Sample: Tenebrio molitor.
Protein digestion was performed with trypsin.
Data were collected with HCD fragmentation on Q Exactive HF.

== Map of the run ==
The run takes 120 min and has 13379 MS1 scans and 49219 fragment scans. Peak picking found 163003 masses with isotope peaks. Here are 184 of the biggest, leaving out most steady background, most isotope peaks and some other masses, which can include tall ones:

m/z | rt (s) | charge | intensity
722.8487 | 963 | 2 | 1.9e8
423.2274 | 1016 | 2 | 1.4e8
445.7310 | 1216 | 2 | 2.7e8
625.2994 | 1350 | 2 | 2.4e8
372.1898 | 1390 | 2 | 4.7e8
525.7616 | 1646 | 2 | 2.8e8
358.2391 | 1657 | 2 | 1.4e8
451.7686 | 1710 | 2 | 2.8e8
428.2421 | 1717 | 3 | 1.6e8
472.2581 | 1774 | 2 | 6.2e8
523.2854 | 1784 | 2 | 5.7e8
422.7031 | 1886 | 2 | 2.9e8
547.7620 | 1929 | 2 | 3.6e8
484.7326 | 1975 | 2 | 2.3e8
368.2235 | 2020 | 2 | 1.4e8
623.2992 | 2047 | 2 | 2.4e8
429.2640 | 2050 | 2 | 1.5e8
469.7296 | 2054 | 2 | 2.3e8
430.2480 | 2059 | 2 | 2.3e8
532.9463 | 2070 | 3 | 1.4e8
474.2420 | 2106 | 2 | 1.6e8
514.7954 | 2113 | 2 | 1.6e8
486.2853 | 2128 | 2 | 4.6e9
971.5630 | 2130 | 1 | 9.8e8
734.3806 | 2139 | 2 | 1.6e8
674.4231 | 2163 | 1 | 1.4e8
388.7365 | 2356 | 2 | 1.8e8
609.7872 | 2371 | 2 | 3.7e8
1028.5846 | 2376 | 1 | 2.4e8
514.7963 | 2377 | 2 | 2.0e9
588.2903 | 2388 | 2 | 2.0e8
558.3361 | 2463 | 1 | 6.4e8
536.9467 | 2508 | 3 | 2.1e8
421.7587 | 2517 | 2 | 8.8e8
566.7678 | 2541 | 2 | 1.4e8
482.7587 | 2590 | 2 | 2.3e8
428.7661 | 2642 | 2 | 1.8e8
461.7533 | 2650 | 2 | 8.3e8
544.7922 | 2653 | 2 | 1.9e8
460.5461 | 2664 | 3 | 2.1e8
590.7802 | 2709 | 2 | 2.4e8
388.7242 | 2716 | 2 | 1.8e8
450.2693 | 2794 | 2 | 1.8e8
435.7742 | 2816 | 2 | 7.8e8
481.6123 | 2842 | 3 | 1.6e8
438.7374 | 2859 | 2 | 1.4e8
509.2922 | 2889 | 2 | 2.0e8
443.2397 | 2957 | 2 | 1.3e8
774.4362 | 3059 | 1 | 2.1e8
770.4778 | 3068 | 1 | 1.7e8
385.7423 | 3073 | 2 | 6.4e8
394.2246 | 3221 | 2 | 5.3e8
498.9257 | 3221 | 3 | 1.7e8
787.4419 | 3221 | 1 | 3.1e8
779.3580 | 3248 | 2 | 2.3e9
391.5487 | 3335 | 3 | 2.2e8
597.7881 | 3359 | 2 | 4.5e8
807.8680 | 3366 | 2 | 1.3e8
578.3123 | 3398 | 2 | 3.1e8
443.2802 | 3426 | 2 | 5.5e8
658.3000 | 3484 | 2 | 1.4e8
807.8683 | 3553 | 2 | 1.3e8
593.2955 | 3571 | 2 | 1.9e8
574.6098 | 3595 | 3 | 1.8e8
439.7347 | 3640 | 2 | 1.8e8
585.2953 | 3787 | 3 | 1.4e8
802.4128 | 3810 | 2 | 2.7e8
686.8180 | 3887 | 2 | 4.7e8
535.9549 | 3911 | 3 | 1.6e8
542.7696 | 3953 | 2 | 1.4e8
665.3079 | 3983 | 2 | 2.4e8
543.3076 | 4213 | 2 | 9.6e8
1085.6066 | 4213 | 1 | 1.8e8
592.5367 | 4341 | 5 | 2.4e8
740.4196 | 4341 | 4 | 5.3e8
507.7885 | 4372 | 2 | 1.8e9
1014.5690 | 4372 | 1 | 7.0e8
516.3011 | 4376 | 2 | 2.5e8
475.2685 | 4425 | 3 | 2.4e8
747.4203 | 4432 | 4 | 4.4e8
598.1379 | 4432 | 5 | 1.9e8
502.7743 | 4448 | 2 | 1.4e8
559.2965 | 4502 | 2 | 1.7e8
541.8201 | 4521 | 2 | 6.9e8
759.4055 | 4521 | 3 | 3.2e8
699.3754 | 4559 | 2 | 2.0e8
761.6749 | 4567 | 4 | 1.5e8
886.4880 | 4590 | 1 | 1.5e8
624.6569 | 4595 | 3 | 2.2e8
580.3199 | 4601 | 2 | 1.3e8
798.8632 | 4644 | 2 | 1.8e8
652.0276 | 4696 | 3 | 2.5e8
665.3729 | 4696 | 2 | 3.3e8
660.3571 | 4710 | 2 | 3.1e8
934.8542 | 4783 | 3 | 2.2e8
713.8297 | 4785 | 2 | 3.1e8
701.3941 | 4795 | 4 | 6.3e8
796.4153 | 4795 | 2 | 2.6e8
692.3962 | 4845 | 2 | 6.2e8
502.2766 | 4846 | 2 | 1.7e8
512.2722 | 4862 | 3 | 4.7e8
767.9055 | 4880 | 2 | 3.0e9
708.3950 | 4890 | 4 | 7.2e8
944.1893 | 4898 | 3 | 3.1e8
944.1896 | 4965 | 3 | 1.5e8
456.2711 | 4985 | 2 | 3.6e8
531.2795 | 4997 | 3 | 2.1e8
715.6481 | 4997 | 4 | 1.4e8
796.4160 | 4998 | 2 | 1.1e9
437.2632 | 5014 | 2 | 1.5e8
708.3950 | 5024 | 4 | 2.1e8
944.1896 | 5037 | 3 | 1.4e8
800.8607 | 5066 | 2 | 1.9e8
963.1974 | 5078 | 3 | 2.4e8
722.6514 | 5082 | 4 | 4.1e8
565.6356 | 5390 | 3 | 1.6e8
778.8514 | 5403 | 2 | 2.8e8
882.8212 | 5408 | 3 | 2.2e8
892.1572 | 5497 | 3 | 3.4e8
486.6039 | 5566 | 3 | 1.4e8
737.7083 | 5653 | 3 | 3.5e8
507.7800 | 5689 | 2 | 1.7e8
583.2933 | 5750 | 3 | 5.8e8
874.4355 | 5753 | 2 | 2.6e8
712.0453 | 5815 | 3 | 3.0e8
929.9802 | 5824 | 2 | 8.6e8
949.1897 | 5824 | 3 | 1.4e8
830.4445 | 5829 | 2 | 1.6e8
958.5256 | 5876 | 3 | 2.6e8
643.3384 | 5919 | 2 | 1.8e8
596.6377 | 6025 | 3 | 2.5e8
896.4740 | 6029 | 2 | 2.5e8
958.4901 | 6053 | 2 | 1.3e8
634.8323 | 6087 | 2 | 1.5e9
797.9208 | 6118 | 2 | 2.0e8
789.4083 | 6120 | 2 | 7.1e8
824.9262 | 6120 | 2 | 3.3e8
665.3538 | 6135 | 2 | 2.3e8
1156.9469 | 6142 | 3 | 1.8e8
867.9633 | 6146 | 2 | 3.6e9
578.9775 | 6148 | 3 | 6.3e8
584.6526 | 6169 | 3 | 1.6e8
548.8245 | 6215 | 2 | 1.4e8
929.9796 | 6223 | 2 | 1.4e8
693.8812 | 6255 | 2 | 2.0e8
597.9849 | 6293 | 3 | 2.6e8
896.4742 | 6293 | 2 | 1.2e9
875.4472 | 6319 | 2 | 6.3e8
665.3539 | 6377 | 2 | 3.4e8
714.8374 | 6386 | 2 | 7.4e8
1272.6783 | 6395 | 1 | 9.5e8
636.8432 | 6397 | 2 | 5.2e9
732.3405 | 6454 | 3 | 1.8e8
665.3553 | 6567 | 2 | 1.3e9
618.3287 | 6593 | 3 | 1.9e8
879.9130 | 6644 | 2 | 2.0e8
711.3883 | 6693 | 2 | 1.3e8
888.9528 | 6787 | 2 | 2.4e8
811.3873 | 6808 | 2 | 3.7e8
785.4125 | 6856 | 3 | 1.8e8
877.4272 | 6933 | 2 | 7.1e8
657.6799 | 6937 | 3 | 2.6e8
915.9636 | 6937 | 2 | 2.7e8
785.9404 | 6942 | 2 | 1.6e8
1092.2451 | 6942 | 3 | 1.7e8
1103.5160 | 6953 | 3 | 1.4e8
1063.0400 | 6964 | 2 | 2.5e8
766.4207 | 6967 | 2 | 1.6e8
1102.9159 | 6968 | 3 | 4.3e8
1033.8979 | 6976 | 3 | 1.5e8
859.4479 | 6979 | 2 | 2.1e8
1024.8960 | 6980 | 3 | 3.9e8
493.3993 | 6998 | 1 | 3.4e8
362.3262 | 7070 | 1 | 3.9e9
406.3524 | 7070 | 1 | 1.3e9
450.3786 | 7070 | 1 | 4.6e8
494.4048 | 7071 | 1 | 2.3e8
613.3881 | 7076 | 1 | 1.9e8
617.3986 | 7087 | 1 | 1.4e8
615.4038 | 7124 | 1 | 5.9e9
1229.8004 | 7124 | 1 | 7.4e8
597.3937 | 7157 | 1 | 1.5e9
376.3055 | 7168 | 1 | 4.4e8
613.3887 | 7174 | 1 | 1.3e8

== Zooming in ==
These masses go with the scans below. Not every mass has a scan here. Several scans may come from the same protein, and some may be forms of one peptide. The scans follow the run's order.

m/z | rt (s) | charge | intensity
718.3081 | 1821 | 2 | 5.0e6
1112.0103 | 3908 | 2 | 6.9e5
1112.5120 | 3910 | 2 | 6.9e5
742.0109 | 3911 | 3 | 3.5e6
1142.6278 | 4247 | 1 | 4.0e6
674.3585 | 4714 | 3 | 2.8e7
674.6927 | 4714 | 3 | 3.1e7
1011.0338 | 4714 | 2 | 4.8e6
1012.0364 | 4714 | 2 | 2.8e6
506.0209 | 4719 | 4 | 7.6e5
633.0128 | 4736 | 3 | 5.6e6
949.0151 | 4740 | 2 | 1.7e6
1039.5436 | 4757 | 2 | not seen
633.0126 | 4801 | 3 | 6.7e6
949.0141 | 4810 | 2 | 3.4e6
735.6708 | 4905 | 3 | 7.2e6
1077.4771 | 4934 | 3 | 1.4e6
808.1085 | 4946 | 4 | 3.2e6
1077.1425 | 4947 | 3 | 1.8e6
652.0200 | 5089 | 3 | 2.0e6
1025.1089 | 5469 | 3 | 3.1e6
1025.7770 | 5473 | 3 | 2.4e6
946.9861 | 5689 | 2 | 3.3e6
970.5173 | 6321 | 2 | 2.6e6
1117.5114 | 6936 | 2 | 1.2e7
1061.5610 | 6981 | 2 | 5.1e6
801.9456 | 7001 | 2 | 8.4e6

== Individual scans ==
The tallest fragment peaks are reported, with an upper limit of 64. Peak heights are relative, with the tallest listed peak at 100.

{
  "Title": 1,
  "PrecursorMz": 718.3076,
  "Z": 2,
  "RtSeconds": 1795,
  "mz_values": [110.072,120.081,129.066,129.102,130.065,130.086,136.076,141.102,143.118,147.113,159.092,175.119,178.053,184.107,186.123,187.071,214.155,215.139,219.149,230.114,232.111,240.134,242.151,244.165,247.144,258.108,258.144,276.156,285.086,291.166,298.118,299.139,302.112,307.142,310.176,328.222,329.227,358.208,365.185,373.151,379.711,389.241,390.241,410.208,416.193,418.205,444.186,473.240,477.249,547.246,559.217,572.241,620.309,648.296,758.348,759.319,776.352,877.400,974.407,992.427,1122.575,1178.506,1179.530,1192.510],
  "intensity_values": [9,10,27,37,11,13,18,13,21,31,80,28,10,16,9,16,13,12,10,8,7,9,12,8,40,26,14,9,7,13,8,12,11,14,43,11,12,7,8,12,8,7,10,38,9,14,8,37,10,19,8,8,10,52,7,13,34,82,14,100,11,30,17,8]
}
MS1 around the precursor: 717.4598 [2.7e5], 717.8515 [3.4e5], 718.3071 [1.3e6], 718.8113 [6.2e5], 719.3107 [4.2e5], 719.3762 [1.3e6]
Peptide: AGEWDTQTENER
Conf.: 99%
Runners-up: none in contention
Peak annotations:
992.427 → y8
877.400 → y7
159.092 → W immonium
648.296 → y5
776.352 → y6
1178.506 → y9
175.119 → y1
129.066 → b2
258.108 → b3
547.246 → y4
187.071 → int. GE
418.205 → y3
759.319 → y6-17
373.151 → int. GEW
302.112 → int. WD
416.193 → a4
230.114 → a3
444.186 → b4
559.217 → b5
758.348 → y6-18

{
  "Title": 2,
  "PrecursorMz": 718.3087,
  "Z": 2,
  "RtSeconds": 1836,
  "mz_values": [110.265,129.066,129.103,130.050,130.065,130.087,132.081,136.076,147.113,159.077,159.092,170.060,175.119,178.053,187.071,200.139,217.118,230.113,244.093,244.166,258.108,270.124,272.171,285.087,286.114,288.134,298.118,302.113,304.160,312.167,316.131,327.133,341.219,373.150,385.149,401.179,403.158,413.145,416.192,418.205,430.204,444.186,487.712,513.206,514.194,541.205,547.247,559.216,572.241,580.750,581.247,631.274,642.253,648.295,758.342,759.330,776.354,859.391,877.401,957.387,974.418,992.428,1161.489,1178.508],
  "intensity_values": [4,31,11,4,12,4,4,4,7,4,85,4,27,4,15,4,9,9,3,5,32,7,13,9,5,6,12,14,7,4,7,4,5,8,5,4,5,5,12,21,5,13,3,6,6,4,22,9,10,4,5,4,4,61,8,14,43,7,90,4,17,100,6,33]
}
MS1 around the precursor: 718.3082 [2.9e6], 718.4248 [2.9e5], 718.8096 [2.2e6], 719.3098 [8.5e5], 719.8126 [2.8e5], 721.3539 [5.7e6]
The same precursor as scan 1. The peaks in common include that scan's y1, y3, y4, y5, y6, y7, y8 and y9.
Peptide: AGEWDTQTENER
Conf.: 99%
Runners-up: none in contention
Peak annotations:
992.428 → y8
877.401 → y7
159.092 → W immonium
648.295 → y5
776.354 → y6
1178.508 → y9
258.108 → b3
129.066 → b2
175.119 → y1
547.247 → y4
418.205 → y3
974.418 → y8-18
187.071 → int. GE
759.330 → y6-17
302.113 → int. WD
444.186 → b4
298.118 → int. EW-18
416.192 → a4
230.113 → a3
559.216 → b5
373.150 → int. GEW
758.342 → y6-18
316.131 → int. EW
859.391 → y7-18
304.160 → y2
1161.489 → y9-17
288.134 → int. EW-28
581.247 → y9-17^2+
430.204 → y7-18^2+
401.179 → y3-17
631.274 → y5-17
580.750 → y9-18^2+
159.077 → int. GE-28
642.253 → b6-18
541.205 → b5-18
244.093 → int. EN
487.712 → y8-18^2+

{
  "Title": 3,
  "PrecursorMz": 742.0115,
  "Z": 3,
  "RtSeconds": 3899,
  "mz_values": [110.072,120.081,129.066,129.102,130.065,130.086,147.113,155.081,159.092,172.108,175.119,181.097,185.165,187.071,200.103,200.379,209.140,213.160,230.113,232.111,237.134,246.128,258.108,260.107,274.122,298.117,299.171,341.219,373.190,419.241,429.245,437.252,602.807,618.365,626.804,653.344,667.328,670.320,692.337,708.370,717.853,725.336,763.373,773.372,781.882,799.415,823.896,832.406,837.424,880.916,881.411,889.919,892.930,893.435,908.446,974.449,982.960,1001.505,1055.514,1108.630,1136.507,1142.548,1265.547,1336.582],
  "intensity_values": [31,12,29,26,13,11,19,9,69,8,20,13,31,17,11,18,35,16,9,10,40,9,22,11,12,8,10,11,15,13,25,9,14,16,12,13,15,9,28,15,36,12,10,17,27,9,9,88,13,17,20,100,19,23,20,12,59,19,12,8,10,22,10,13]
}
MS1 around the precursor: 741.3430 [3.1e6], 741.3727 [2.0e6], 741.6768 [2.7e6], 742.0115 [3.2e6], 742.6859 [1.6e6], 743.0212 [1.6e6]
Peptide: AGEWDTQTENERIPYQER isolated at M+2
Conf.: 99%
Runners-up: none in contention
Peak annotations:
889.919 → y14^2+
832.406 → y13^2+
159.092 → W immonium
982.960 → y15^2+
717.853 → y11^2+
129.066 → b2
692.337 → y5
781.882 → y12^2+
258.108 → b3
175.119 → y1
881.411 → y14-17^2+
187.071 → int. GE
773.372 → y12-17^2+
880.916 → y14-18^2+
667.328 → y10^2+
602.807 → y9^2+
974.449 → y15-17^2+
823.896 → y13-17^2+
230.113 → a3

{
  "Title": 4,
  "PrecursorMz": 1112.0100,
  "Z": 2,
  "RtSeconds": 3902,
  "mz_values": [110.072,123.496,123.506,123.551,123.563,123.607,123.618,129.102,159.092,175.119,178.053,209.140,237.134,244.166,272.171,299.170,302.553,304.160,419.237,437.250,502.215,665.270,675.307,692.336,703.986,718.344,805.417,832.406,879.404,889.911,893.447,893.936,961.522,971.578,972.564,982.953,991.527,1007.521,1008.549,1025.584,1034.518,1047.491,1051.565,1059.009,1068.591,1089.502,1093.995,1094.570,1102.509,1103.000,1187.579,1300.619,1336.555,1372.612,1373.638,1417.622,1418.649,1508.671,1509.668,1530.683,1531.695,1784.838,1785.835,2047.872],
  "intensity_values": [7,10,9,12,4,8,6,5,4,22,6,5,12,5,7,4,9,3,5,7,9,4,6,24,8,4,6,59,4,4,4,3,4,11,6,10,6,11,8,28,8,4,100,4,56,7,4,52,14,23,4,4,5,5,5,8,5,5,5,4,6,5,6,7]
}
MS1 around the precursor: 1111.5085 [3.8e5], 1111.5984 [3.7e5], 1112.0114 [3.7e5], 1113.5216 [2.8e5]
Peptide: AGEWDTQTENERIPYQER isolated at M+1
Conf.: 99%
Runners-up: none in contention
Peak annotations:
832.406 → y13^2+
692.336 → y5
1103.000 → precursor-17^2+
175.119 → y1
1102.509 → precursor-18^2+
982.953 → y15^2+
1417.622 → b12
2047.872 → b17
675.307 → y5-17
805.417 → y6
1531.695 → b13 M+1
961.522 → y7
159.092 → W immonium
1047.491 → y16^2+
1530.683 → b13
1187.579 → y9-17
889.911 → y14^2+
304.160 → y2

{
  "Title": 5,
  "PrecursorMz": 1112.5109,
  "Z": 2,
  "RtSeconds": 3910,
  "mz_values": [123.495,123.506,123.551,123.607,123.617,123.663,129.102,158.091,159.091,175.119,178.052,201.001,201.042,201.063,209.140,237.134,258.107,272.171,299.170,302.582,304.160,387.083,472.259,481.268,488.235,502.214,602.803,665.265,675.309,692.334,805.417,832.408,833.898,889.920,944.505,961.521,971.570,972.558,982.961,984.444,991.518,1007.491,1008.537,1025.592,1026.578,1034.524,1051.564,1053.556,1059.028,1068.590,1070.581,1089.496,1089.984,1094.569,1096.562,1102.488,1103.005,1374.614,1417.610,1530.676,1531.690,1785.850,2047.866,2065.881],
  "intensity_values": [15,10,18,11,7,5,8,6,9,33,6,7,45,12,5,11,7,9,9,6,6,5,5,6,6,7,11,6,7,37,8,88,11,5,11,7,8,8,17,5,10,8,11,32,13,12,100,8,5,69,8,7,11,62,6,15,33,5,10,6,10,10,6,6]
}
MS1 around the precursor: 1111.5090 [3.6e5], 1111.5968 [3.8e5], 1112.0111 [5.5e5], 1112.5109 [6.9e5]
Peptide: AGEWDTQTENERIPYQER isolated at M+2
Conf.: 99%
Runners-up: none in contention
Peak annotations:
832.408 → y13^2+
692.334 → y5
175.119 → y1
1103.005 → precursor-17^2+
982.961 → y15^2+
1102.488 → precursor-18^2+
944.505 → y7-17
602.803 → y9^2+
1531.690 → b13 M+1
1417.610 → b12
159.091 → W immonium
805.417 → y6
675.309 → y5-17
961.521 → y7
258.107 → b3
2047.866 → b17
158.091 → y1-17
1530.676 → b13
304.160 → y2
889.920 → y14^2+

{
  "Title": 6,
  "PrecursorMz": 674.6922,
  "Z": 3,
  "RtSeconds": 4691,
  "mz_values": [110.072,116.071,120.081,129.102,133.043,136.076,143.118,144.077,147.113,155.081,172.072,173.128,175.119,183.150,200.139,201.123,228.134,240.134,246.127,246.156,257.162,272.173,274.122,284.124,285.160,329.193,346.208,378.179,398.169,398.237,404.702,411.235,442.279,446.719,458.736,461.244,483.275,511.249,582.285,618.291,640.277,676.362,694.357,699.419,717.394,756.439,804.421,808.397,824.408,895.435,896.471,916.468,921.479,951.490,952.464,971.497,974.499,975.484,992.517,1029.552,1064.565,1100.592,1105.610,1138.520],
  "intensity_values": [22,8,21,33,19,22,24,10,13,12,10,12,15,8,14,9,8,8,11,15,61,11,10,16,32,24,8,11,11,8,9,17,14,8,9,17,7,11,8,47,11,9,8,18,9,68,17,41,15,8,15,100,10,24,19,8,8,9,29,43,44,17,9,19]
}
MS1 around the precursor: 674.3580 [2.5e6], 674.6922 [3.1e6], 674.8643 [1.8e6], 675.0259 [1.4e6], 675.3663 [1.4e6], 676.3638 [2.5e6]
Peptide: KNPAPGENLAIC[+57.0215]GGSLIGPR isolated at M+1
Conf.: 99%
Runners-up: none in contention
Peak annotations:
916.468 → y9
756.439 → y8
1029.552 → y10
808.397 → b8
992.517 → b10
329.193 → y3
133.043 → C(cam) immonium
699.419 → y7
1100.592 → y11
461.244 → b9^2+
411.235 → b4
284.124 → int. PGE
175.119 → y1
442.279 → y4
398.169 → int. PGEN
511.249 → int. PGENL
272.173 → y2
921.479 → b9
975.484 → b10-17
404.702 → b8^2+
458.736 → y9^2+
1105.610 → b11
582.285 → int. PGENLA
694.357 → b7
974.499 → b10-18

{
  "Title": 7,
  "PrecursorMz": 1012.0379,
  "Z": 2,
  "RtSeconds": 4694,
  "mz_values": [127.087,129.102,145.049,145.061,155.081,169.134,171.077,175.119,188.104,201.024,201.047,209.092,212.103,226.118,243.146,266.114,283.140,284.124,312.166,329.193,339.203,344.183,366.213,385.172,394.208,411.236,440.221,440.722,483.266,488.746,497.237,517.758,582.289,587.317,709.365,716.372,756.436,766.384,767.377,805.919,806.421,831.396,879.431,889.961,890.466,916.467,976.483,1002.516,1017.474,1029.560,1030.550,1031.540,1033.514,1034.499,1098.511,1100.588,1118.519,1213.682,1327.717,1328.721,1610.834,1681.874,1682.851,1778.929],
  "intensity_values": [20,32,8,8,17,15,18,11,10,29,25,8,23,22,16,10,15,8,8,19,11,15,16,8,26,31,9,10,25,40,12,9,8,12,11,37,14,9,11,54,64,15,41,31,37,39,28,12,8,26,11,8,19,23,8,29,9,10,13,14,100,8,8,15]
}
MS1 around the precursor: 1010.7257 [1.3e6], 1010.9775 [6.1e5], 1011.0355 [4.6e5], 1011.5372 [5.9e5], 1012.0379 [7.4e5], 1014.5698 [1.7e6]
Peptide: KNPAPGENLAIC[+57.0215]GGSLIGPR isolated at M+2
Conf.: 99%
Runners-up: none in contention
Peak annotations:
1610.834 → y16
806.421 → y16^2+ M+1
805.919 → y16^2+
916.467 → y9
890.466 → y18^2+ M+1
889.961 → y18^2+
411.236 → b4
1100.588 → y11
1029.560 → y10
394.208 → b4-17
226.118 → b2-17
329.193 → y3
243.146 → b2
283.140 → int. NPA
1778.929 → y18
1328.721 → y13 M+1
756.436 → y8
1327.717 → y13
1002.516 → precursor-17^2+
175.119 → y1
1213.682 → y12
266.114 → int. PGE-18
1681.874 → y17
582.289 → int. PGENLA
284.124 → int. PGE
312.166 → y3-17

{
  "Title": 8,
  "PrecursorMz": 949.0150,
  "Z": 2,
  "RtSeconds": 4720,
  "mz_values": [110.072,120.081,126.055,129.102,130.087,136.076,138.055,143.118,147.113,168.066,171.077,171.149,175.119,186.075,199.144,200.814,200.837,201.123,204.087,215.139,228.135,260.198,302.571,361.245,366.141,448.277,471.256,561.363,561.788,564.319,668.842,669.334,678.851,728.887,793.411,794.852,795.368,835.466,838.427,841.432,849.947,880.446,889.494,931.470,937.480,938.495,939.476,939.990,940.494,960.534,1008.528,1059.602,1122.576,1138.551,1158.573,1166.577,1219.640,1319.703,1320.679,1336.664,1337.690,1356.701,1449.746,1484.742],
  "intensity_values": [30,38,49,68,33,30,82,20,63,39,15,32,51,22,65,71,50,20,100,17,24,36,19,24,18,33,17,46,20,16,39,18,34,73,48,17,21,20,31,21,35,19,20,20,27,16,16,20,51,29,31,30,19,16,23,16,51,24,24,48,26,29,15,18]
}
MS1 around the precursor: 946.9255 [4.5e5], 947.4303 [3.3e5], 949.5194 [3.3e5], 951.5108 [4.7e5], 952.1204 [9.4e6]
Peptide: VVLTGAHC[+57.0215]VANVDISTIK
Conf.: 99%
Runners-up: none in contention
Peak annotations:
129.102 → y1-18
199.144 → b2
147.113 → y1
940.494 → precursor-17^2+
1219.640 → y11
793.411 → y15^2+
1336.664 → b13
561.363 → y5
668.842 → b13^2+
260.198 → y2
849.947 → y16^2+
678.851 → y12^2+
448.277 → y4
130.087 → y1-17
171.149 → a2
838.427 → b8
1008.528 → b10
1059.602 → y10
110.072 → H immonium
1356.701 → y12
960.534 → y9
937.480 → b9
361.245 → y3
841.432 → y16-17^2+
889.494 → y8
201.123 → int. IS
561.788 → b11^2+
1122.576 → b11
1484.742 → y14
215.139 → int. LT
1449.746 → b14

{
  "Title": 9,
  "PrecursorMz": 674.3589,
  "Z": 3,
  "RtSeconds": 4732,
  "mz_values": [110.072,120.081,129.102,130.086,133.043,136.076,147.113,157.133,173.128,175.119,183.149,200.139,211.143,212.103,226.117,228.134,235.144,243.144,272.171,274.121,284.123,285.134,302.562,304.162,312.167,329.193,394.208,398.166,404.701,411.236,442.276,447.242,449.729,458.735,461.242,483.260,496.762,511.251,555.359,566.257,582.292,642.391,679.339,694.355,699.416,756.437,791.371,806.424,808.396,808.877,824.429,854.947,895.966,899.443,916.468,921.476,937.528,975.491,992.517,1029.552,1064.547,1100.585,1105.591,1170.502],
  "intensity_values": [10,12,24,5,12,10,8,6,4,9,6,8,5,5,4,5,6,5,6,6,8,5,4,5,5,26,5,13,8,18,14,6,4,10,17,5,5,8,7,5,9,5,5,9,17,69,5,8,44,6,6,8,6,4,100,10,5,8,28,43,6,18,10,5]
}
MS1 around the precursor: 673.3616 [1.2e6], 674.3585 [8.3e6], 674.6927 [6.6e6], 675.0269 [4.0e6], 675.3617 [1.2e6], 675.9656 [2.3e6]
Peptide: KNPAPGENLAIC[+57.0215]GGSLIGPR
Conf.: 99%
Runners-up: none in contention
Peak annotations:
916.468 → y9
756.437 → y8
808.396 → b8
1029.552 → y10
992.517 → b10
329.193 → y3
1100.585 → y11
411.236 → b4
699.416 → y7
461.242 → b9^2+
442.276 → y4
398.166 → int. PGEN
133.043 → C(cam) immonium
458.735 → y9^2+
1105.591 → b11
921.476 → b9
694.355 → b7
175.119 → y1
582.292 → int. PGENLA
511.251 → int. PGENL
975.491 → b10-17
284.123 → int. PGE
404.701 → b8^2+
200.139 → int. NL-28
555.359 → y5
272.171 → y2
274.121 → int. IC[+57.0215]
212.103 → int. NP
642.391 → y6
394.208 → b4-17
791.371 → b8-17
228.134 → int. NL
566.257 → int. PAPGEN
496.762 → b10^2+
312.167 → y3-17
243.144 → b2
226.117 → b2-17
899.443 → y9-17
449.729 → y9-18^2+

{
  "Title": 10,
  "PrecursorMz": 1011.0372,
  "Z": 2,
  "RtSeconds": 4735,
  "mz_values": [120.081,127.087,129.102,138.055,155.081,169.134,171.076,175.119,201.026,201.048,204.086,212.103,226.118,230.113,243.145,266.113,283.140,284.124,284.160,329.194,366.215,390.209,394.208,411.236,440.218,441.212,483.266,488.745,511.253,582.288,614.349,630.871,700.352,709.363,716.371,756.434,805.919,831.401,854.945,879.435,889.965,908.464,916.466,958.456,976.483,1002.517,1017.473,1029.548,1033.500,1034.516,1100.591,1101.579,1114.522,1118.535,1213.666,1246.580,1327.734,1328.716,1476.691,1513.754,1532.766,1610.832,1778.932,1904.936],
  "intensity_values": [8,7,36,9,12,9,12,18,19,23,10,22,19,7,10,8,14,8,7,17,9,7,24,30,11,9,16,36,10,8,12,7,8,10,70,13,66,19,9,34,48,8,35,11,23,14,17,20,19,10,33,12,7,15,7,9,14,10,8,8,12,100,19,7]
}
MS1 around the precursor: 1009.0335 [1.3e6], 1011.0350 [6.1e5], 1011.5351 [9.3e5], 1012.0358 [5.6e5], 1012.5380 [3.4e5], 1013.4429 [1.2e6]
Same neutral mass as scan 9, in a different charge state and at about the same time. The peaks in common include scan 9's b2, b4, y1, y3, y8, y9, y10 and y11.
Peptide: KNPAPGENLAIC[+57.0215]GGSLIGPR
Conf.: 99%
Runners-up: none in contention
Peak annotations:
1610.832 → y16
805.919 → y16^2+
889.965 → y18^2+
916.466 → y9
1100.591 → y11
411.236 → b4
394.208 → b4-17
212.103 → int. NP
1029.548 → y10
226.118 → b2-17
1778.932 → y18
175.119 → y1
329.194 → y3
1002.517 → precursor-17^2+
1327.734 → y13
283.140 → int. NPA
756.434 → y8
155.081 → int. PG
243.145 → b2
511.253 → int. PGENL
284.124 → int. PGE
266.113 → int. PGE-18
582.288 → int. PGENLA
127.087 → int. PG-28
1213.666 → y12

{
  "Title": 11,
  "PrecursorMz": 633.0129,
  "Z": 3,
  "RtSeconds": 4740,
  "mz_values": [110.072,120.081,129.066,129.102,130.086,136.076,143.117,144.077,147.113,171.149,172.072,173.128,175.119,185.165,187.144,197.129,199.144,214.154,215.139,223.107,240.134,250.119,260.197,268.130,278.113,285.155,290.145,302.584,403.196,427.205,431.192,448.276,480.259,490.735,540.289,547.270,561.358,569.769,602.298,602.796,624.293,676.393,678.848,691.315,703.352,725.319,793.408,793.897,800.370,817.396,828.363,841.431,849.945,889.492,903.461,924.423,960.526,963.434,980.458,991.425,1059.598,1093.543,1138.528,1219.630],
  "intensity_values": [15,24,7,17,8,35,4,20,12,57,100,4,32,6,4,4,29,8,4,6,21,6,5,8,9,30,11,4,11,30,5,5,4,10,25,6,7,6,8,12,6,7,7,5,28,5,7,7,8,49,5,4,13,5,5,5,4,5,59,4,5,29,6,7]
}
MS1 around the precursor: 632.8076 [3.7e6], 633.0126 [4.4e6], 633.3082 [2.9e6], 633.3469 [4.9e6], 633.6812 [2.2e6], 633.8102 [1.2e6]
The same neutral mass as scan 8, in a different charge state and at about the same time. The peaks in common include that scan's y5, y8, y9, y10, y11, y12^2+, y15^2+ and y16^2+.
Peptide: VVLTGAHC[+57.0215]VANVDISTIK
Conf.: 99%
Runners-up: none in contention
Peak annotations:
171.149 → a2
285.155 → int. VAN
199.144 → b2
129.102 → y1-18
110.072 → H immonium
849.945 → y16^2+
147.113 → y1
130.086 → y1-17
676.393 → y6
793.408 → y15^2+
561.358 → y5
678.848 → y12^2+
1219.630 → y11
1059.598 → y10
448.276 → y4
889.492 → y8
260.197 → y2
960.526 → y9
841.431 → y16-17^2+

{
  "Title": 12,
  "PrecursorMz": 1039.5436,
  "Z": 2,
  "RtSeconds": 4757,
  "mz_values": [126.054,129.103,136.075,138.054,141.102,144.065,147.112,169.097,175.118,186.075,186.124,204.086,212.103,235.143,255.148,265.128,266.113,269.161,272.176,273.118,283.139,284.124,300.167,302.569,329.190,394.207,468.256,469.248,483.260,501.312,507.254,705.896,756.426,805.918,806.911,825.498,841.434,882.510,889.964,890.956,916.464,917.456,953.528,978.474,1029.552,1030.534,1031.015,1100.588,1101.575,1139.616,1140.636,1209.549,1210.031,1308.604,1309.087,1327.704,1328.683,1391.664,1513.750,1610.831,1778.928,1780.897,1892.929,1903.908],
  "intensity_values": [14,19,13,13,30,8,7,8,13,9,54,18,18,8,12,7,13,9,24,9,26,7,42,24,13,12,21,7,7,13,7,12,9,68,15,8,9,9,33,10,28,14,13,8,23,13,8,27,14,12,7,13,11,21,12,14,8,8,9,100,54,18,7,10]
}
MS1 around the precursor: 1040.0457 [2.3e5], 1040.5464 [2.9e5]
Against scan 10, this peptide measures about 57.01 Da heavier. Recurring here: that scan's y8, y9, y10, y11, y16, y16^2+, y18 and y18^2+. Moved by the same mass: scan 10's b4 to 468.256.
Peptide: [+57.0215]-KNPAPGENLAIC[+57.0215]GGSLIGPR
Conf.: 85%
Runners-up: K[+57.0215]NPAPGENLAIC[+57.0215]GGSLIGPR (5%)
These differ only in where the modification sits.
Peak annotations for the first candidate:
1610.831 → y16
805.918 → y16^2+
1778.928 → y18
186.124 → b1
300.167 → b2
889.964 → y18^2+
141.102 → int. PA-28
916.464 → y9
1100.588 → y11
283.139 → b2-17
272.176 → y2
1029.552 → y10
468.256 → b4
212.103 → int. NP
1327.704 → y13
1030.534 → precursor-18^2+
175.118 → y1
329.190 → y3
266.113 → int. PGE-18
255.148 → y2-17
841.434 → y17^2+
756.426 → y8
1513.750 → y15
1031.015 → precursor-17^2+
169.097 → int. PA
284.124 → int. PGE
1892.929 → y19

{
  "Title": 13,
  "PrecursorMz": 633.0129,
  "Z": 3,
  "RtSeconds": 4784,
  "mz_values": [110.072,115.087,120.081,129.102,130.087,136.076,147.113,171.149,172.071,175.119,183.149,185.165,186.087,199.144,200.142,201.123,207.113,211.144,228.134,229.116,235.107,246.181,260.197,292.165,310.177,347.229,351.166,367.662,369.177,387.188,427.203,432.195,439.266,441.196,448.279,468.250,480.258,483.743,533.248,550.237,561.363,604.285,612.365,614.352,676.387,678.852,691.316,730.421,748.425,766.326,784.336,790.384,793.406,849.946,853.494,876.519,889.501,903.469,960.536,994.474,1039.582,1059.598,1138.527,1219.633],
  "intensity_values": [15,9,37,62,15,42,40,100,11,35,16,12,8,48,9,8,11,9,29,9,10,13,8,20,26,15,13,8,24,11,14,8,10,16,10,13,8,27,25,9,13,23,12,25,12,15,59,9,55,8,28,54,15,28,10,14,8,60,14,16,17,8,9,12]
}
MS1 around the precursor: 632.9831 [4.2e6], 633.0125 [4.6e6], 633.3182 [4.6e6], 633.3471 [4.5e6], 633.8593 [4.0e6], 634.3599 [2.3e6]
Same precursor as scan 11. Shared peaks include that scan's y6, y8, y9, y10, y11, y12^2+, y15^2+ and y16^2+.
Peptide: VVLTGAHC[+57.0215]VANVDISTIK
Conf.: 99%
Runners-up: none in contention
Peak annotations:
171.149 → a2
129.102 → y1-18
199.144 → b2
147.113 → y1
849.946 → y16^2+
110.072 → H immonium
130.087 → y1-17
793.406 → y15^2+
678.852 → y12^2+
960.536 → y9
561.363 → y5
676.387 → y6
1219.633 → y11
448.279 → y4
889.501 → y8
1059.598 → y10
260.197 → y2

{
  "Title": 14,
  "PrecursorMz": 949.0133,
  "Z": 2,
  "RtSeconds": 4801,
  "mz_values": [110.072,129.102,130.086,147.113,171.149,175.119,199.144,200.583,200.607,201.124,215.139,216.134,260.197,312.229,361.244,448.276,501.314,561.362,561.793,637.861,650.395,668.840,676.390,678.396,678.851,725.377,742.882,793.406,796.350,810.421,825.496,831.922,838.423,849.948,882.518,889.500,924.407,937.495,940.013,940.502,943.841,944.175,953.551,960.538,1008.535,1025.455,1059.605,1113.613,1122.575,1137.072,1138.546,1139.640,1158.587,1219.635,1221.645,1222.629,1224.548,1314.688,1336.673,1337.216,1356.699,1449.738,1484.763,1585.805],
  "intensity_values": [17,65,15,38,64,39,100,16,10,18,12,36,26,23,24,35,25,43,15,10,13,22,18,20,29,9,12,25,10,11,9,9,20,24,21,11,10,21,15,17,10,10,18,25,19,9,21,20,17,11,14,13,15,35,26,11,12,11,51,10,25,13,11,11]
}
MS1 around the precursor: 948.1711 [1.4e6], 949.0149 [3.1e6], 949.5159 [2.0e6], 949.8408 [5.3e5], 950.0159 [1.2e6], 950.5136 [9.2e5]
The same precursor as scan 8. Shared peaks include scan 8's y9, y10, y11, y12, y12^2+, y14, y15^2+ and y16^2+.
Peptide: VVLTGAHC[+57.0215]VANVDISTIK
Conf.: 99%
Runners-up: none in contention
Peak annotations:
199.144 → b2
129.102 → y1-18
171.149 → a2
1336.673 → b13
561.362 → y5
147.113 → y1
1219.635 → y11
448.276 → y4
678.851 → y12^2+
1221.645 → b12
260.197 → y2
960.538 → y9
793.406 → y15^2+
1356.699 → y12
361.244 → y3
849.948 → y16^2+
312.229 → b3
668.840 → b13^2+
1059.605 → y10
937.495 → b9
678.396 → b7
838.423 → b8
1008.535 → b10
201.124 → int. IS
676.390 → y6
1122.575 → b11
110.072 → H immonium
940.502 → precursor-17^2+
561.793 → b11^2+
130.086 → y1-17
940.013 → precursor-18^2+
650.395 → a7
215.139 → int. LT
742.882 → y14^2+
1484.763 → y14
1585.805 → y15
889.500 → y8
810.421 → b16-18^2+
725.377 → b14^2+

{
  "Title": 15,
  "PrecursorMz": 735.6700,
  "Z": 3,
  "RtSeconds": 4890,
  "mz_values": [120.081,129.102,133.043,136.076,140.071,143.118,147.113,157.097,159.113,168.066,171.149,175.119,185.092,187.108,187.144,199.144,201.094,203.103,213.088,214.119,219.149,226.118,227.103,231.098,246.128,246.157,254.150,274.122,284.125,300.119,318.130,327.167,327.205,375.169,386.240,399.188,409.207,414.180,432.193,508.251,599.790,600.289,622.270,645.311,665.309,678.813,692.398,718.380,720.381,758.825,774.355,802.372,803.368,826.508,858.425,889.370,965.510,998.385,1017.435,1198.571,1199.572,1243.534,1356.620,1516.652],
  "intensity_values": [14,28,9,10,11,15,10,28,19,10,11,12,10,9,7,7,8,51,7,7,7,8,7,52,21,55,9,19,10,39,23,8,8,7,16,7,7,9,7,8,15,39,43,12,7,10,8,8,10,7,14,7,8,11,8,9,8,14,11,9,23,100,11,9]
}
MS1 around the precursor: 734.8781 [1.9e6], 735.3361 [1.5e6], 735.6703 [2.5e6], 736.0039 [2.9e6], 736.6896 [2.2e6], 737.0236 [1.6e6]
Peptide: TESVGTIC[+57.0215]LPEQDEHFDAR isolated at M+1
Conf.: 99%
Runners-up: none in contention
Peak annotations:
1243.534 → y10
246.157 → y2
231.098 → b2
203.103 → a2
622.270 → y10^2+
300.119 → b3-18
129.102 → int. VG-28
157.097 → int. VG
318.130 → b3
246.128 → int. IC[+57.0215]-28
159.113 → int. SV-28
274.122 → int. IC[+57.0215]
774.355 → y6
120.081 → F immonium
175.119 → y1
645.311 → y5
1356.620 → y11
1017.435 → y8
678.813 → y11^2+
133.043 → C(cam) immonium
187.108 → int. SV
414.180 → int. EHF
1516.652 → y12
508.251 → y4
227.103 → int. PE
399.188 → b4-18
758.825 → y12^2+
432.193 → int. GTIC[+57.0215]
213.088 → b2-18
375.169 → int. TIC[+57.0215]

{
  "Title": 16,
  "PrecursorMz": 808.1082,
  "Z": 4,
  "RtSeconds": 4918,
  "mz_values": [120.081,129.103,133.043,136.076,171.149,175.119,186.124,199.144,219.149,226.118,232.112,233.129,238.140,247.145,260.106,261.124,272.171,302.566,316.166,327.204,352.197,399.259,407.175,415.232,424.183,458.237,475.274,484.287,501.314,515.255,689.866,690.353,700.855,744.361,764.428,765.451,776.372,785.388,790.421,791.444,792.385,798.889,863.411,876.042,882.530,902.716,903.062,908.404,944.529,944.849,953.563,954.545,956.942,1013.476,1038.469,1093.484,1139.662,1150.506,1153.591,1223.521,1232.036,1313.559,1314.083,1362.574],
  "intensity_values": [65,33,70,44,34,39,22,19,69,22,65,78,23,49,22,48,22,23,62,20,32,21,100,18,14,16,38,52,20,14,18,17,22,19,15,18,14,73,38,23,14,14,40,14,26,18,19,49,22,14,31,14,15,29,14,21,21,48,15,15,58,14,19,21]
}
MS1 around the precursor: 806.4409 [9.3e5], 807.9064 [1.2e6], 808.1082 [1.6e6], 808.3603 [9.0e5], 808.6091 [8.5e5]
Peptide: FVC[+57.0215]VPYYNC[+57.0215]NADTHTVEENPDLDGSRR isolated at M+1
Conf.: 99%
Runners-up: none in contention
Peak annotations:
407.175 → b3
233.129 → int. PY-28
133.043 → C(cam) immonium
219.149 → a2
232.112 → int. VC[+57.0215]-28
120.081 → F immonium
1232.036 → y21^2+
908.404 → y23^3+
247.145 → b2
1150.506 → y20^2+
261.124 → int. PY
136.076 → Y immonium
863.411 → y15^2+
175.119 → y1
475.274 → y4
352.197 → y6^2+
1013.476 → y18^2+
238.140 → y4^2+
260.106 → int. VC[+57.0215]
1093.484 → y19^2+
744.361 → y13^2+
458.237 → y8^2+
1223.521 → y21-17^2+
1313.559 → y22^2+
876.042 → y22^3+
515.255 → y9^2+

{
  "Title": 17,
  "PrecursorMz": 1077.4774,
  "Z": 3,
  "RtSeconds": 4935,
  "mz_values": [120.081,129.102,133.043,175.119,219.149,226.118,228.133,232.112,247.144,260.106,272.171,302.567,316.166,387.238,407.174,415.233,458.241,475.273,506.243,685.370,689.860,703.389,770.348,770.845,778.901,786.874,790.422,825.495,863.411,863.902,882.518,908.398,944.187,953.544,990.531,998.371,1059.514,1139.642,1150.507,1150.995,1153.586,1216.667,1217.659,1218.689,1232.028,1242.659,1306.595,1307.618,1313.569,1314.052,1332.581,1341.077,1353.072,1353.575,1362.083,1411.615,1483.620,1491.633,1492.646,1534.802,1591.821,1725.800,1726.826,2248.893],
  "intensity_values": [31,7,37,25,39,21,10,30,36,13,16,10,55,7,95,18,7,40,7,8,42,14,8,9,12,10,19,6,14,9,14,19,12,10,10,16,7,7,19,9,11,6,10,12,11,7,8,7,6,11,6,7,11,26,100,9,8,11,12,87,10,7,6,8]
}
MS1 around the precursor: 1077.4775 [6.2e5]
Peptide: FVC[+57.0215]VPYYNC[+57.0215]NADTHTVEENPDLDGSRR isolated at M+2
Conf.: 90%
Runners-up: none in contention
Peak annotations:
1362.083 → y23^2+
407.174 → b3
475.273 → y4
219.149 → a2
133.043 → C(cam) immonium
247.144 → b2
120.081 → F immonium
232.112 → int. VC[+57.0215]-28
1353.575 → y23-17^2+
175.119 → y1
1150.507 → y20^2+
863.411 → y15^2+
703.389 → y6
260.106 → int. VC[+57.0215]
1232.028 → y21^2+
1491.633 → y25^2+
1353.072 → y23-18^2+
1411.615 → y24^2+
685.370 → y6-18
458.241 → y8^2+
506.243 → b4
1725.800 → y15
1313.569 → y22^2+

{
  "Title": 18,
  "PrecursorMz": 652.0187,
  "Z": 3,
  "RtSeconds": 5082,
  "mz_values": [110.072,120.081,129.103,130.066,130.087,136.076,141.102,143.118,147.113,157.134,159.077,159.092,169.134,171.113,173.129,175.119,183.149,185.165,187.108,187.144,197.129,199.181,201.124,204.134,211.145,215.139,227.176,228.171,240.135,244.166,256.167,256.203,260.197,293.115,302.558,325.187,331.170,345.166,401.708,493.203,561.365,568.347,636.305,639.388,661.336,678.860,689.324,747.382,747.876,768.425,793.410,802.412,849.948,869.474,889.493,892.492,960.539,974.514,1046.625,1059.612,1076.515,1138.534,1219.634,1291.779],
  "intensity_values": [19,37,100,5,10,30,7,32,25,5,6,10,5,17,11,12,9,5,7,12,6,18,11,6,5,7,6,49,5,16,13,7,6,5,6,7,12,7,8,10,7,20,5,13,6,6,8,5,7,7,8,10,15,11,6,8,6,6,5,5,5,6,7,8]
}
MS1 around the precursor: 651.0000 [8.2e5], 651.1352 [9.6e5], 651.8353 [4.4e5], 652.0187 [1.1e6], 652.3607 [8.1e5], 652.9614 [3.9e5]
Relative to scan 11, this peptide measures about 57.02 Da heavier. Recurring here: scan 11's y5, y8, y9, y10, y11, y12^2+, y15^2+ and y16^2+. Shifted by that mass: that scan's b2 to 256.167.
Peptide: [+57.0215]-VVLTGAHC[+57.0215]VANVDISTIK
Conf.: 70%
Runners-up: none in contention
Peak annotations:
129.103 → a1
228.171 → a2
147.113 → y1
110.072 → H immonium
849.948 → y16^2+
256.167 → b2
130.087 → y1-17
793.410 → y15^2+
1219.634 → y11
561.365 → y5
960.539 → y9
260.197 → y2
678.860 → y12^2+
889.493 → y8
1059.612 → y10

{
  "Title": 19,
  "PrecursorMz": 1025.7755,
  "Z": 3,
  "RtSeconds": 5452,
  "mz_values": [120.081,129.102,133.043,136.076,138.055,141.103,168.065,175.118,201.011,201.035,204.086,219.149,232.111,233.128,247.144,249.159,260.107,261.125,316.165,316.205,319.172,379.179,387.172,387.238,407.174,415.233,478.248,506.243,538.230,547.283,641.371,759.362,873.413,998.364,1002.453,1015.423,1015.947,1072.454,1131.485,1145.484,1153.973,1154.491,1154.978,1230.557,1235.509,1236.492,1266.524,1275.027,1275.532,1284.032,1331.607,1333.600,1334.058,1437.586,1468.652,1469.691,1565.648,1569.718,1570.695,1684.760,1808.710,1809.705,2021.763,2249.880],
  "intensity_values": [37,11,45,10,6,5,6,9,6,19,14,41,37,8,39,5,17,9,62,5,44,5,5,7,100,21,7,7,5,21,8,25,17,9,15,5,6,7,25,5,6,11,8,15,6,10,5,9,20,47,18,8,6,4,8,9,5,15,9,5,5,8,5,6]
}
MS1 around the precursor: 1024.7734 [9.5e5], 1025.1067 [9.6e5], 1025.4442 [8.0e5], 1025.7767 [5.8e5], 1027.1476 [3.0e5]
Peptide: FVC[+57.0215]VPYYNC[+57.0215]NADTHTVEENPDLDGSR isolated at M+3
Conf.: 99%
Runners-up: none in contention
Peak annotations:
407.174 → b3
1284.032 → y22^2+
133.043 → C(cam) immonium
319.172 → y3
219.149 → a2
247.144 → b2
232.111 → int. VC[+57.0215]-28
120.081 → F immonium
1131.485 → y10
759.362 → y7
547.283 → y5
1275.532 → y22-17^2+
1331.607 → y12
873.413 → y8
260.107 → int. VC[+57.0215]
1002.453 → y9
1569.718 → y14
1230.557 → y11
136.076 → Y immonium
261.125 → int. PY
175.118 → y1
1275.027 → y22-18^2+
1333.600 → y23^2+
1468.652 → y13
233.128 → int. PY-28
506.243 → b4
1072.454 → y19^2+
478.248 → a4
1235.509 → y21^2+
1153.973 → y20^2+
1684.760 → y15
1015.423 → y18^2+
379.179 → a3
1145.484 → y20-17^2+
538.230 → int. PYYN

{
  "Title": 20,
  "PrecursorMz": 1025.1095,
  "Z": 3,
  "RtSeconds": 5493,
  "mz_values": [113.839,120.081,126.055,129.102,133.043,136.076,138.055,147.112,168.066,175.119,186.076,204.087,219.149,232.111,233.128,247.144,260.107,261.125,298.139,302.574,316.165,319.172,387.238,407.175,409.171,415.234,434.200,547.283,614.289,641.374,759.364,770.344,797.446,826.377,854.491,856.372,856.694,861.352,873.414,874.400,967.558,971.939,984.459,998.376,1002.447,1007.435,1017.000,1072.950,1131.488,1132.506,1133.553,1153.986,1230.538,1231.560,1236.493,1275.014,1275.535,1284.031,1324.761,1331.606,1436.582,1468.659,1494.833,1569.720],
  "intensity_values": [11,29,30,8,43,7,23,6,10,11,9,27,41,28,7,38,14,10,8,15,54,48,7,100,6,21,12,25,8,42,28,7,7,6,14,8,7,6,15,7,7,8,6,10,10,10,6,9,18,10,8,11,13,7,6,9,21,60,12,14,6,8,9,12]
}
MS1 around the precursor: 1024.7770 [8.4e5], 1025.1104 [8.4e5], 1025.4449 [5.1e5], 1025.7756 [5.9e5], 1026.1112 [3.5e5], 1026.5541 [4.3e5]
Peptide: FVC[+57.0215]VPYYNC[+57.0215]NADTHTVEENPDLDGSR isolated at M+1
Conf.: 99%
Runners-up: none in contention
Peak annotations:
407.175 → b3
1284.031 → y22^2+
319.172 → y3
133.043 → C(cam) immonium
219.149 → a2
247.144 → b2
120.081 → F immonium
759.364 → y7
232.111 → int. VC[+57.0215]-28
547.283 → y5
1275.535 → y22-17^2+
1131.488 → y10
873.414 → y8
1331.606 → y12
260.107 → int. VC[+57.0215]
434.200 → y4
1569.720 → y14
175.119 → y1
1153.986 → y20^2+
1002.447 → y9
261.125 → int. PY
1468.659 → y13
856.372 → y8-17
136.076 → Y immonium
233.128 → int. PY-28

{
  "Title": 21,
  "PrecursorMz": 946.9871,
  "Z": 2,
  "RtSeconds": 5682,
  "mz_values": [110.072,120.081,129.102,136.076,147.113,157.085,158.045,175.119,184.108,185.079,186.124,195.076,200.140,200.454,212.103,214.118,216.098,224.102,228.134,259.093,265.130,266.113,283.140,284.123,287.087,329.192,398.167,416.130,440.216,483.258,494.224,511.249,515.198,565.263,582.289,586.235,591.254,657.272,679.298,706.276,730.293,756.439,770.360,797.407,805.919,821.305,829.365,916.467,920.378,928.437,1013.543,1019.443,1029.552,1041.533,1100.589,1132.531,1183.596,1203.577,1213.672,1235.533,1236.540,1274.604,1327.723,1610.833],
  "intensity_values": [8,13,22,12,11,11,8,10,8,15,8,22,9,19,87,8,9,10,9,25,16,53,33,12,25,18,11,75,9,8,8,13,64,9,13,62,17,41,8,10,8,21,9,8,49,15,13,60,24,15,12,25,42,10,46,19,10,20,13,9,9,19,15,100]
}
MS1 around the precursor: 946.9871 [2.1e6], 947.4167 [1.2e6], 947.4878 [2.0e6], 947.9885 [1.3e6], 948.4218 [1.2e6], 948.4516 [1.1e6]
Against scan 9, the neutral mass is about 128.10 Da lighter. The peaks in common include scan 9's y1, y3, y8, y9, y10 and y11. Shifted by that mass: that scan's b4 to 283.140 (b3 here).
Peptide: NPAPGENLAIC[+57.0215]GGSLIGPR
Conf.: 99%
Runners-up: none in contention
Peak annotations:
1610.833 → y16
212.103 → b2
916.467 → y9
266.113 → b3-17
805.919 → y16^2+
1100.589 → y11
1029.552 → y10
283.140 → b3
195.076 → b2-17
756.439 → y8
329.192 → y3
265.130 → b3-18
1327.723 → y13
511.249 → int. PGENL
1213.672 → y12
582.289 → int. PGENLA
284.123 → int. PGE
398.167 → int. PGEN
175.119 → y1
228.134 → int. NL
200.140 → int. NL-28
184.108 → a2
797.407 → y16-17^2+

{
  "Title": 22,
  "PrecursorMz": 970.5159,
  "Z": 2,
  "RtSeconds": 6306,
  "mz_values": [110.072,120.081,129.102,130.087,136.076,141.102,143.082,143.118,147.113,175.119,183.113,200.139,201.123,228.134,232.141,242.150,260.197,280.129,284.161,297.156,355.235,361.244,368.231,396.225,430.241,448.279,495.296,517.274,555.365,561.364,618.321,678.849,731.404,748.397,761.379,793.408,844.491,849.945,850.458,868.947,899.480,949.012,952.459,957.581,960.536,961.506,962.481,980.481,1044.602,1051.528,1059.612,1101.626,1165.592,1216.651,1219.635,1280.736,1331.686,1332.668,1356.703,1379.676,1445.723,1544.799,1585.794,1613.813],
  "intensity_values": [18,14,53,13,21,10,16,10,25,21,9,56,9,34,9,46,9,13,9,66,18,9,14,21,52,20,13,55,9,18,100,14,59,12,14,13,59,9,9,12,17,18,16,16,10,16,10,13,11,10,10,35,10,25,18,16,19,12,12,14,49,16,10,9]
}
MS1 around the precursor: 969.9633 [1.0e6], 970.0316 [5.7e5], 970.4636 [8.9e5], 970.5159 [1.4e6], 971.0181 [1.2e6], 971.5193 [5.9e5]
Against scan 11, this peptide measures about 43.00 Da heavier. Shared peaks include that scan's y4, y5, y9, y10, y11, y12^2+, y15^2+ and y16^2+. Moved by the same mass: scan 11's b2 to 242.150.
Peptide: [+43.0058]-VVLTGAHC[+57.0215]VANVDISTIK
Conf.: 90%
Runners-up: none in contention
Peak annotations:
517.274 → b10-18^2+
129.102 → y1-18
242.150 → b2
147.113 → y1
448.279 → y4
1219.635 → y11
355.235 → b3
561.364 → y5
110.072 → H immonium
899.480 → y17^2+
961.506 → precursor-18^2+
143.082 → b1
678.849 → y12^2+
1379.676 → b13
495.296 → b5-18
793.408 → y15^2+
130.087 → y1-17
1356.703 → y12
1585.794 → y15
960.536 → y9
1051.528 → b10
1059.612 → y10
962.481 → b9-18
1165.592 → b11
260.197 → y2
849.945 → y16^2+
361.244 → y3

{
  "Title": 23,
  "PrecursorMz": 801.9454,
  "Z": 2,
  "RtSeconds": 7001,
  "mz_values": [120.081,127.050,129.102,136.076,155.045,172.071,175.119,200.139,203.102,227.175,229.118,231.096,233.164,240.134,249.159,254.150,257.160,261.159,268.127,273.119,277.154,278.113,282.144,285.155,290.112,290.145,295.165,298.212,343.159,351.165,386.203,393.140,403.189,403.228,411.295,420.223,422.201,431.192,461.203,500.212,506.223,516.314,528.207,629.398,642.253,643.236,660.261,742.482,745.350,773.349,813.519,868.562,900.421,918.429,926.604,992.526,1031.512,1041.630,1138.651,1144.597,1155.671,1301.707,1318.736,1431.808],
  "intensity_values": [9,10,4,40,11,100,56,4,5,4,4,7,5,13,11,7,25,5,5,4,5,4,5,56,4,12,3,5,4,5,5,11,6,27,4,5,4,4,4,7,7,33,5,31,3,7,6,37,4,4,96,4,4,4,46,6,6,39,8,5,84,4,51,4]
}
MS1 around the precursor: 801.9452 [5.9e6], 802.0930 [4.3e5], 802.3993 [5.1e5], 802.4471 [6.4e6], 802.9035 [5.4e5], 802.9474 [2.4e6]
Peptide: GNLYNDIALLILDR
Conf.: 99%
Runners-up: none in contention
Peak annotations:
172.071 → b2
813.519 → y7
1155.671 → y10
175.119 → y1
285.155 → b3
1318.736 → y11
926.604 → y8
136.076 → Y immonium
1041.630 → y9
742.482 → y6
516.314 → y4
629.398 → y5
403.228 → y3
257.160 → a3
290.145 → y2
393.140 → int. YND
155.045 → b2-17
249.159 → int. LY-28
1138.651 → y10-17
506.223 → int. LYND
660.261 → b6-17
386.203 → y3-17
298.212 → int. IAL
277.154 → int. LY
268.127 → b3-17
773.349 → b7-17
229.118 → int. DI
431.192 → b4-17
273.119 → y2-17
411.295 → int. IALL
227.175 → int. LL
343.159 → int. NDI
1431.808 → y12
278.113 → int. YN
1301.707 → y11-17

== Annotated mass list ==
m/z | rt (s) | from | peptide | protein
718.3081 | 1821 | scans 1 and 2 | AGEWDTQTENER | Phenoloxidase-activating factor 2 (A0A8J6H4W3)
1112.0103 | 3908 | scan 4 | AGEWDTQTENERIPYQER isolated at M+1 | Phenoloxidase-activating factor 2 (A0A8J6H4W3)
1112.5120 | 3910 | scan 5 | AGEWDTQTENERIPYQER isolated at M+2 | Phenoloxidase-activating factor 2 (A0A8J6H4W3)
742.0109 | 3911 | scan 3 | AGEWDTQTENERIPYQER isolated at M+2 | Phenoloxidase-activating factor 2 (A0A8J6H4W3)
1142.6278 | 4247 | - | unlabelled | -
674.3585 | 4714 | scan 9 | KNPAPGENLAIC[+57.0215]GGSLIGPR | Phenoloxidase-activating factor 2 (A0A8J6H4W3)
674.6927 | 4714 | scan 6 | KNPAPGENLAIC[+57.0215]GGSLIGPR isolated at M+1 | Phenoloxidase-activating factor 2 (A0A8J6H4W3)
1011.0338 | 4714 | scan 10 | KNPAPGENLAIC[+57.0215]GGSLIGPR | Phenoloxidase-activating factor 2 (A0A8J6H4W3)
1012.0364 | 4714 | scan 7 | KNPAPGENLAIC[+57.0215]GGSLIGPR isolated at M+2 | Phenoloxidase-activating factor 2 (A0A8J6H4W3)
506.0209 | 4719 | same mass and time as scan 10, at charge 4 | KNPAPGENLAIC[+57.0215]GGSLIGPR | Phenoloxidase-activating factor 2 (A0A8J6H4W3)
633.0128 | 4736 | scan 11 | VVLTGAHC[+57.0215]VANVDISTIK | Phenoloxidase-activating factor 2 (A0A8J6H4W3)
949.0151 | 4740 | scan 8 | VVLTGAHC[+57.0215]VANVDISTIK | Phenoloxidase-activating factor 2 (A0A8J6H4W3)
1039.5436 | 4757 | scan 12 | [+57.0215]-KNPAPGENLAIC[+57.0215]GGSLIGPR (site uncertain) | Phenoloxidase-activating factor 2 (A0A8J6H4W3)
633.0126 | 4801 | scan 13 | VVLTGAHC[+57.0215]VANVDISTIK | Phenoloxidase-activating factor 2 (A0A8J6H4W3)
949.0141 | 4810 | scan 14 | VVLTGAHC[+57.0215]VANVDISTIK | Phenoloxidase-activating factor 2 (A0A8J6H4W3)
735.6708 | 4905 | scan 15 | TESVGTIC[+57.0215]LPEQDEHFDAR isolated at M+1 | Phenoloxidase-activating factor 2 (A0A8J6H4W3)
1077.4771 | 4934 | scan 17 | FVC[+57.0215]VPYYNC[+57.0215]NADTHTVEENPDLDGSRR isolated at M+2 | Phenoloxidase-activating factor 2 (A0A8J6H4W3)
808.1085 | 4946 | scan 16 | FVC[+57.0215]VPYYNC[+57.0215]NADTHTVEENPDLDGSRR isolated at M+1 | Phenoloxidase-activating factor 2 (A0A8J6H4W3)
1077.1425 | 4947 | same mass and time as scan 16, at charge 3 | FVC[+57.0215]VPYYNC[+57.0215]NADTHTVEENPDLDGSRR isolated at M+1 | Phenoloxidase-activating factor 2 (A0A8J6H4W3)
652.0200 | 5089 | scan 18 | [+57.0215]-VVLTGAHC[+57.0215]VANVDISTIK (uncertain) | Phenoloxidase-activating factor 2 (A0A8J6H4W3), if the peptide is right
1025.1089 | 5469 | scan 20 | FVC[+57.0215]VPYYNC[+57.0215]NADTHTVEENPDLDGSR isolated at M+1 | Phenoloxidase-activating factor 2 (A0A8J6H4W3)
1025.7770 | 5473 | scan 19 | FVC[+57.0215]VPYYNC[+57.0215]NADTHTVEENPDLDGSR isolated at M+3 | Phenoloxidase-activating factor 2 (A0A8J6H4W3)
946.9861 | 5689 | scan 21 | NPAPGENLAIC[+57.0215]GGSLIGPR | Phenoloxidase-activating factor 2 (A0A8J6H4W3)
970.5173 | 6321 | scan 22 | [+43.0058]-VVLTGAHC[+57.0215]VANVDISTIK | Phenoloxidase-activating factor 2 (A0A8J6H4W3)
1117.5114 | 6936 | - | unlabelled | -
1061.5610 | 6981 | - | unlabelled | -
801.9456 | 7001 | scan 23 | GNLYNDIALLILDR | Phenoloxidase-activating factor 2 (A0A8J6H4W3)

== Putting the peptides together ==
- Scans 1, 2, 3, 4, 5, 6, 7, 8, 9, 10, 11, 12, 13, 14, 15, 16, 17, 19, 20, 21, 22 and 23: 9 peptides of Phenoloxidase-activating factor 2 (GEV33_014636, A0A8J6H4W3). These scans cover residues 66-92, 205-242, 245-262, 276-289 and 294-312 of its 1345 residues. Scan 18 may belong here too.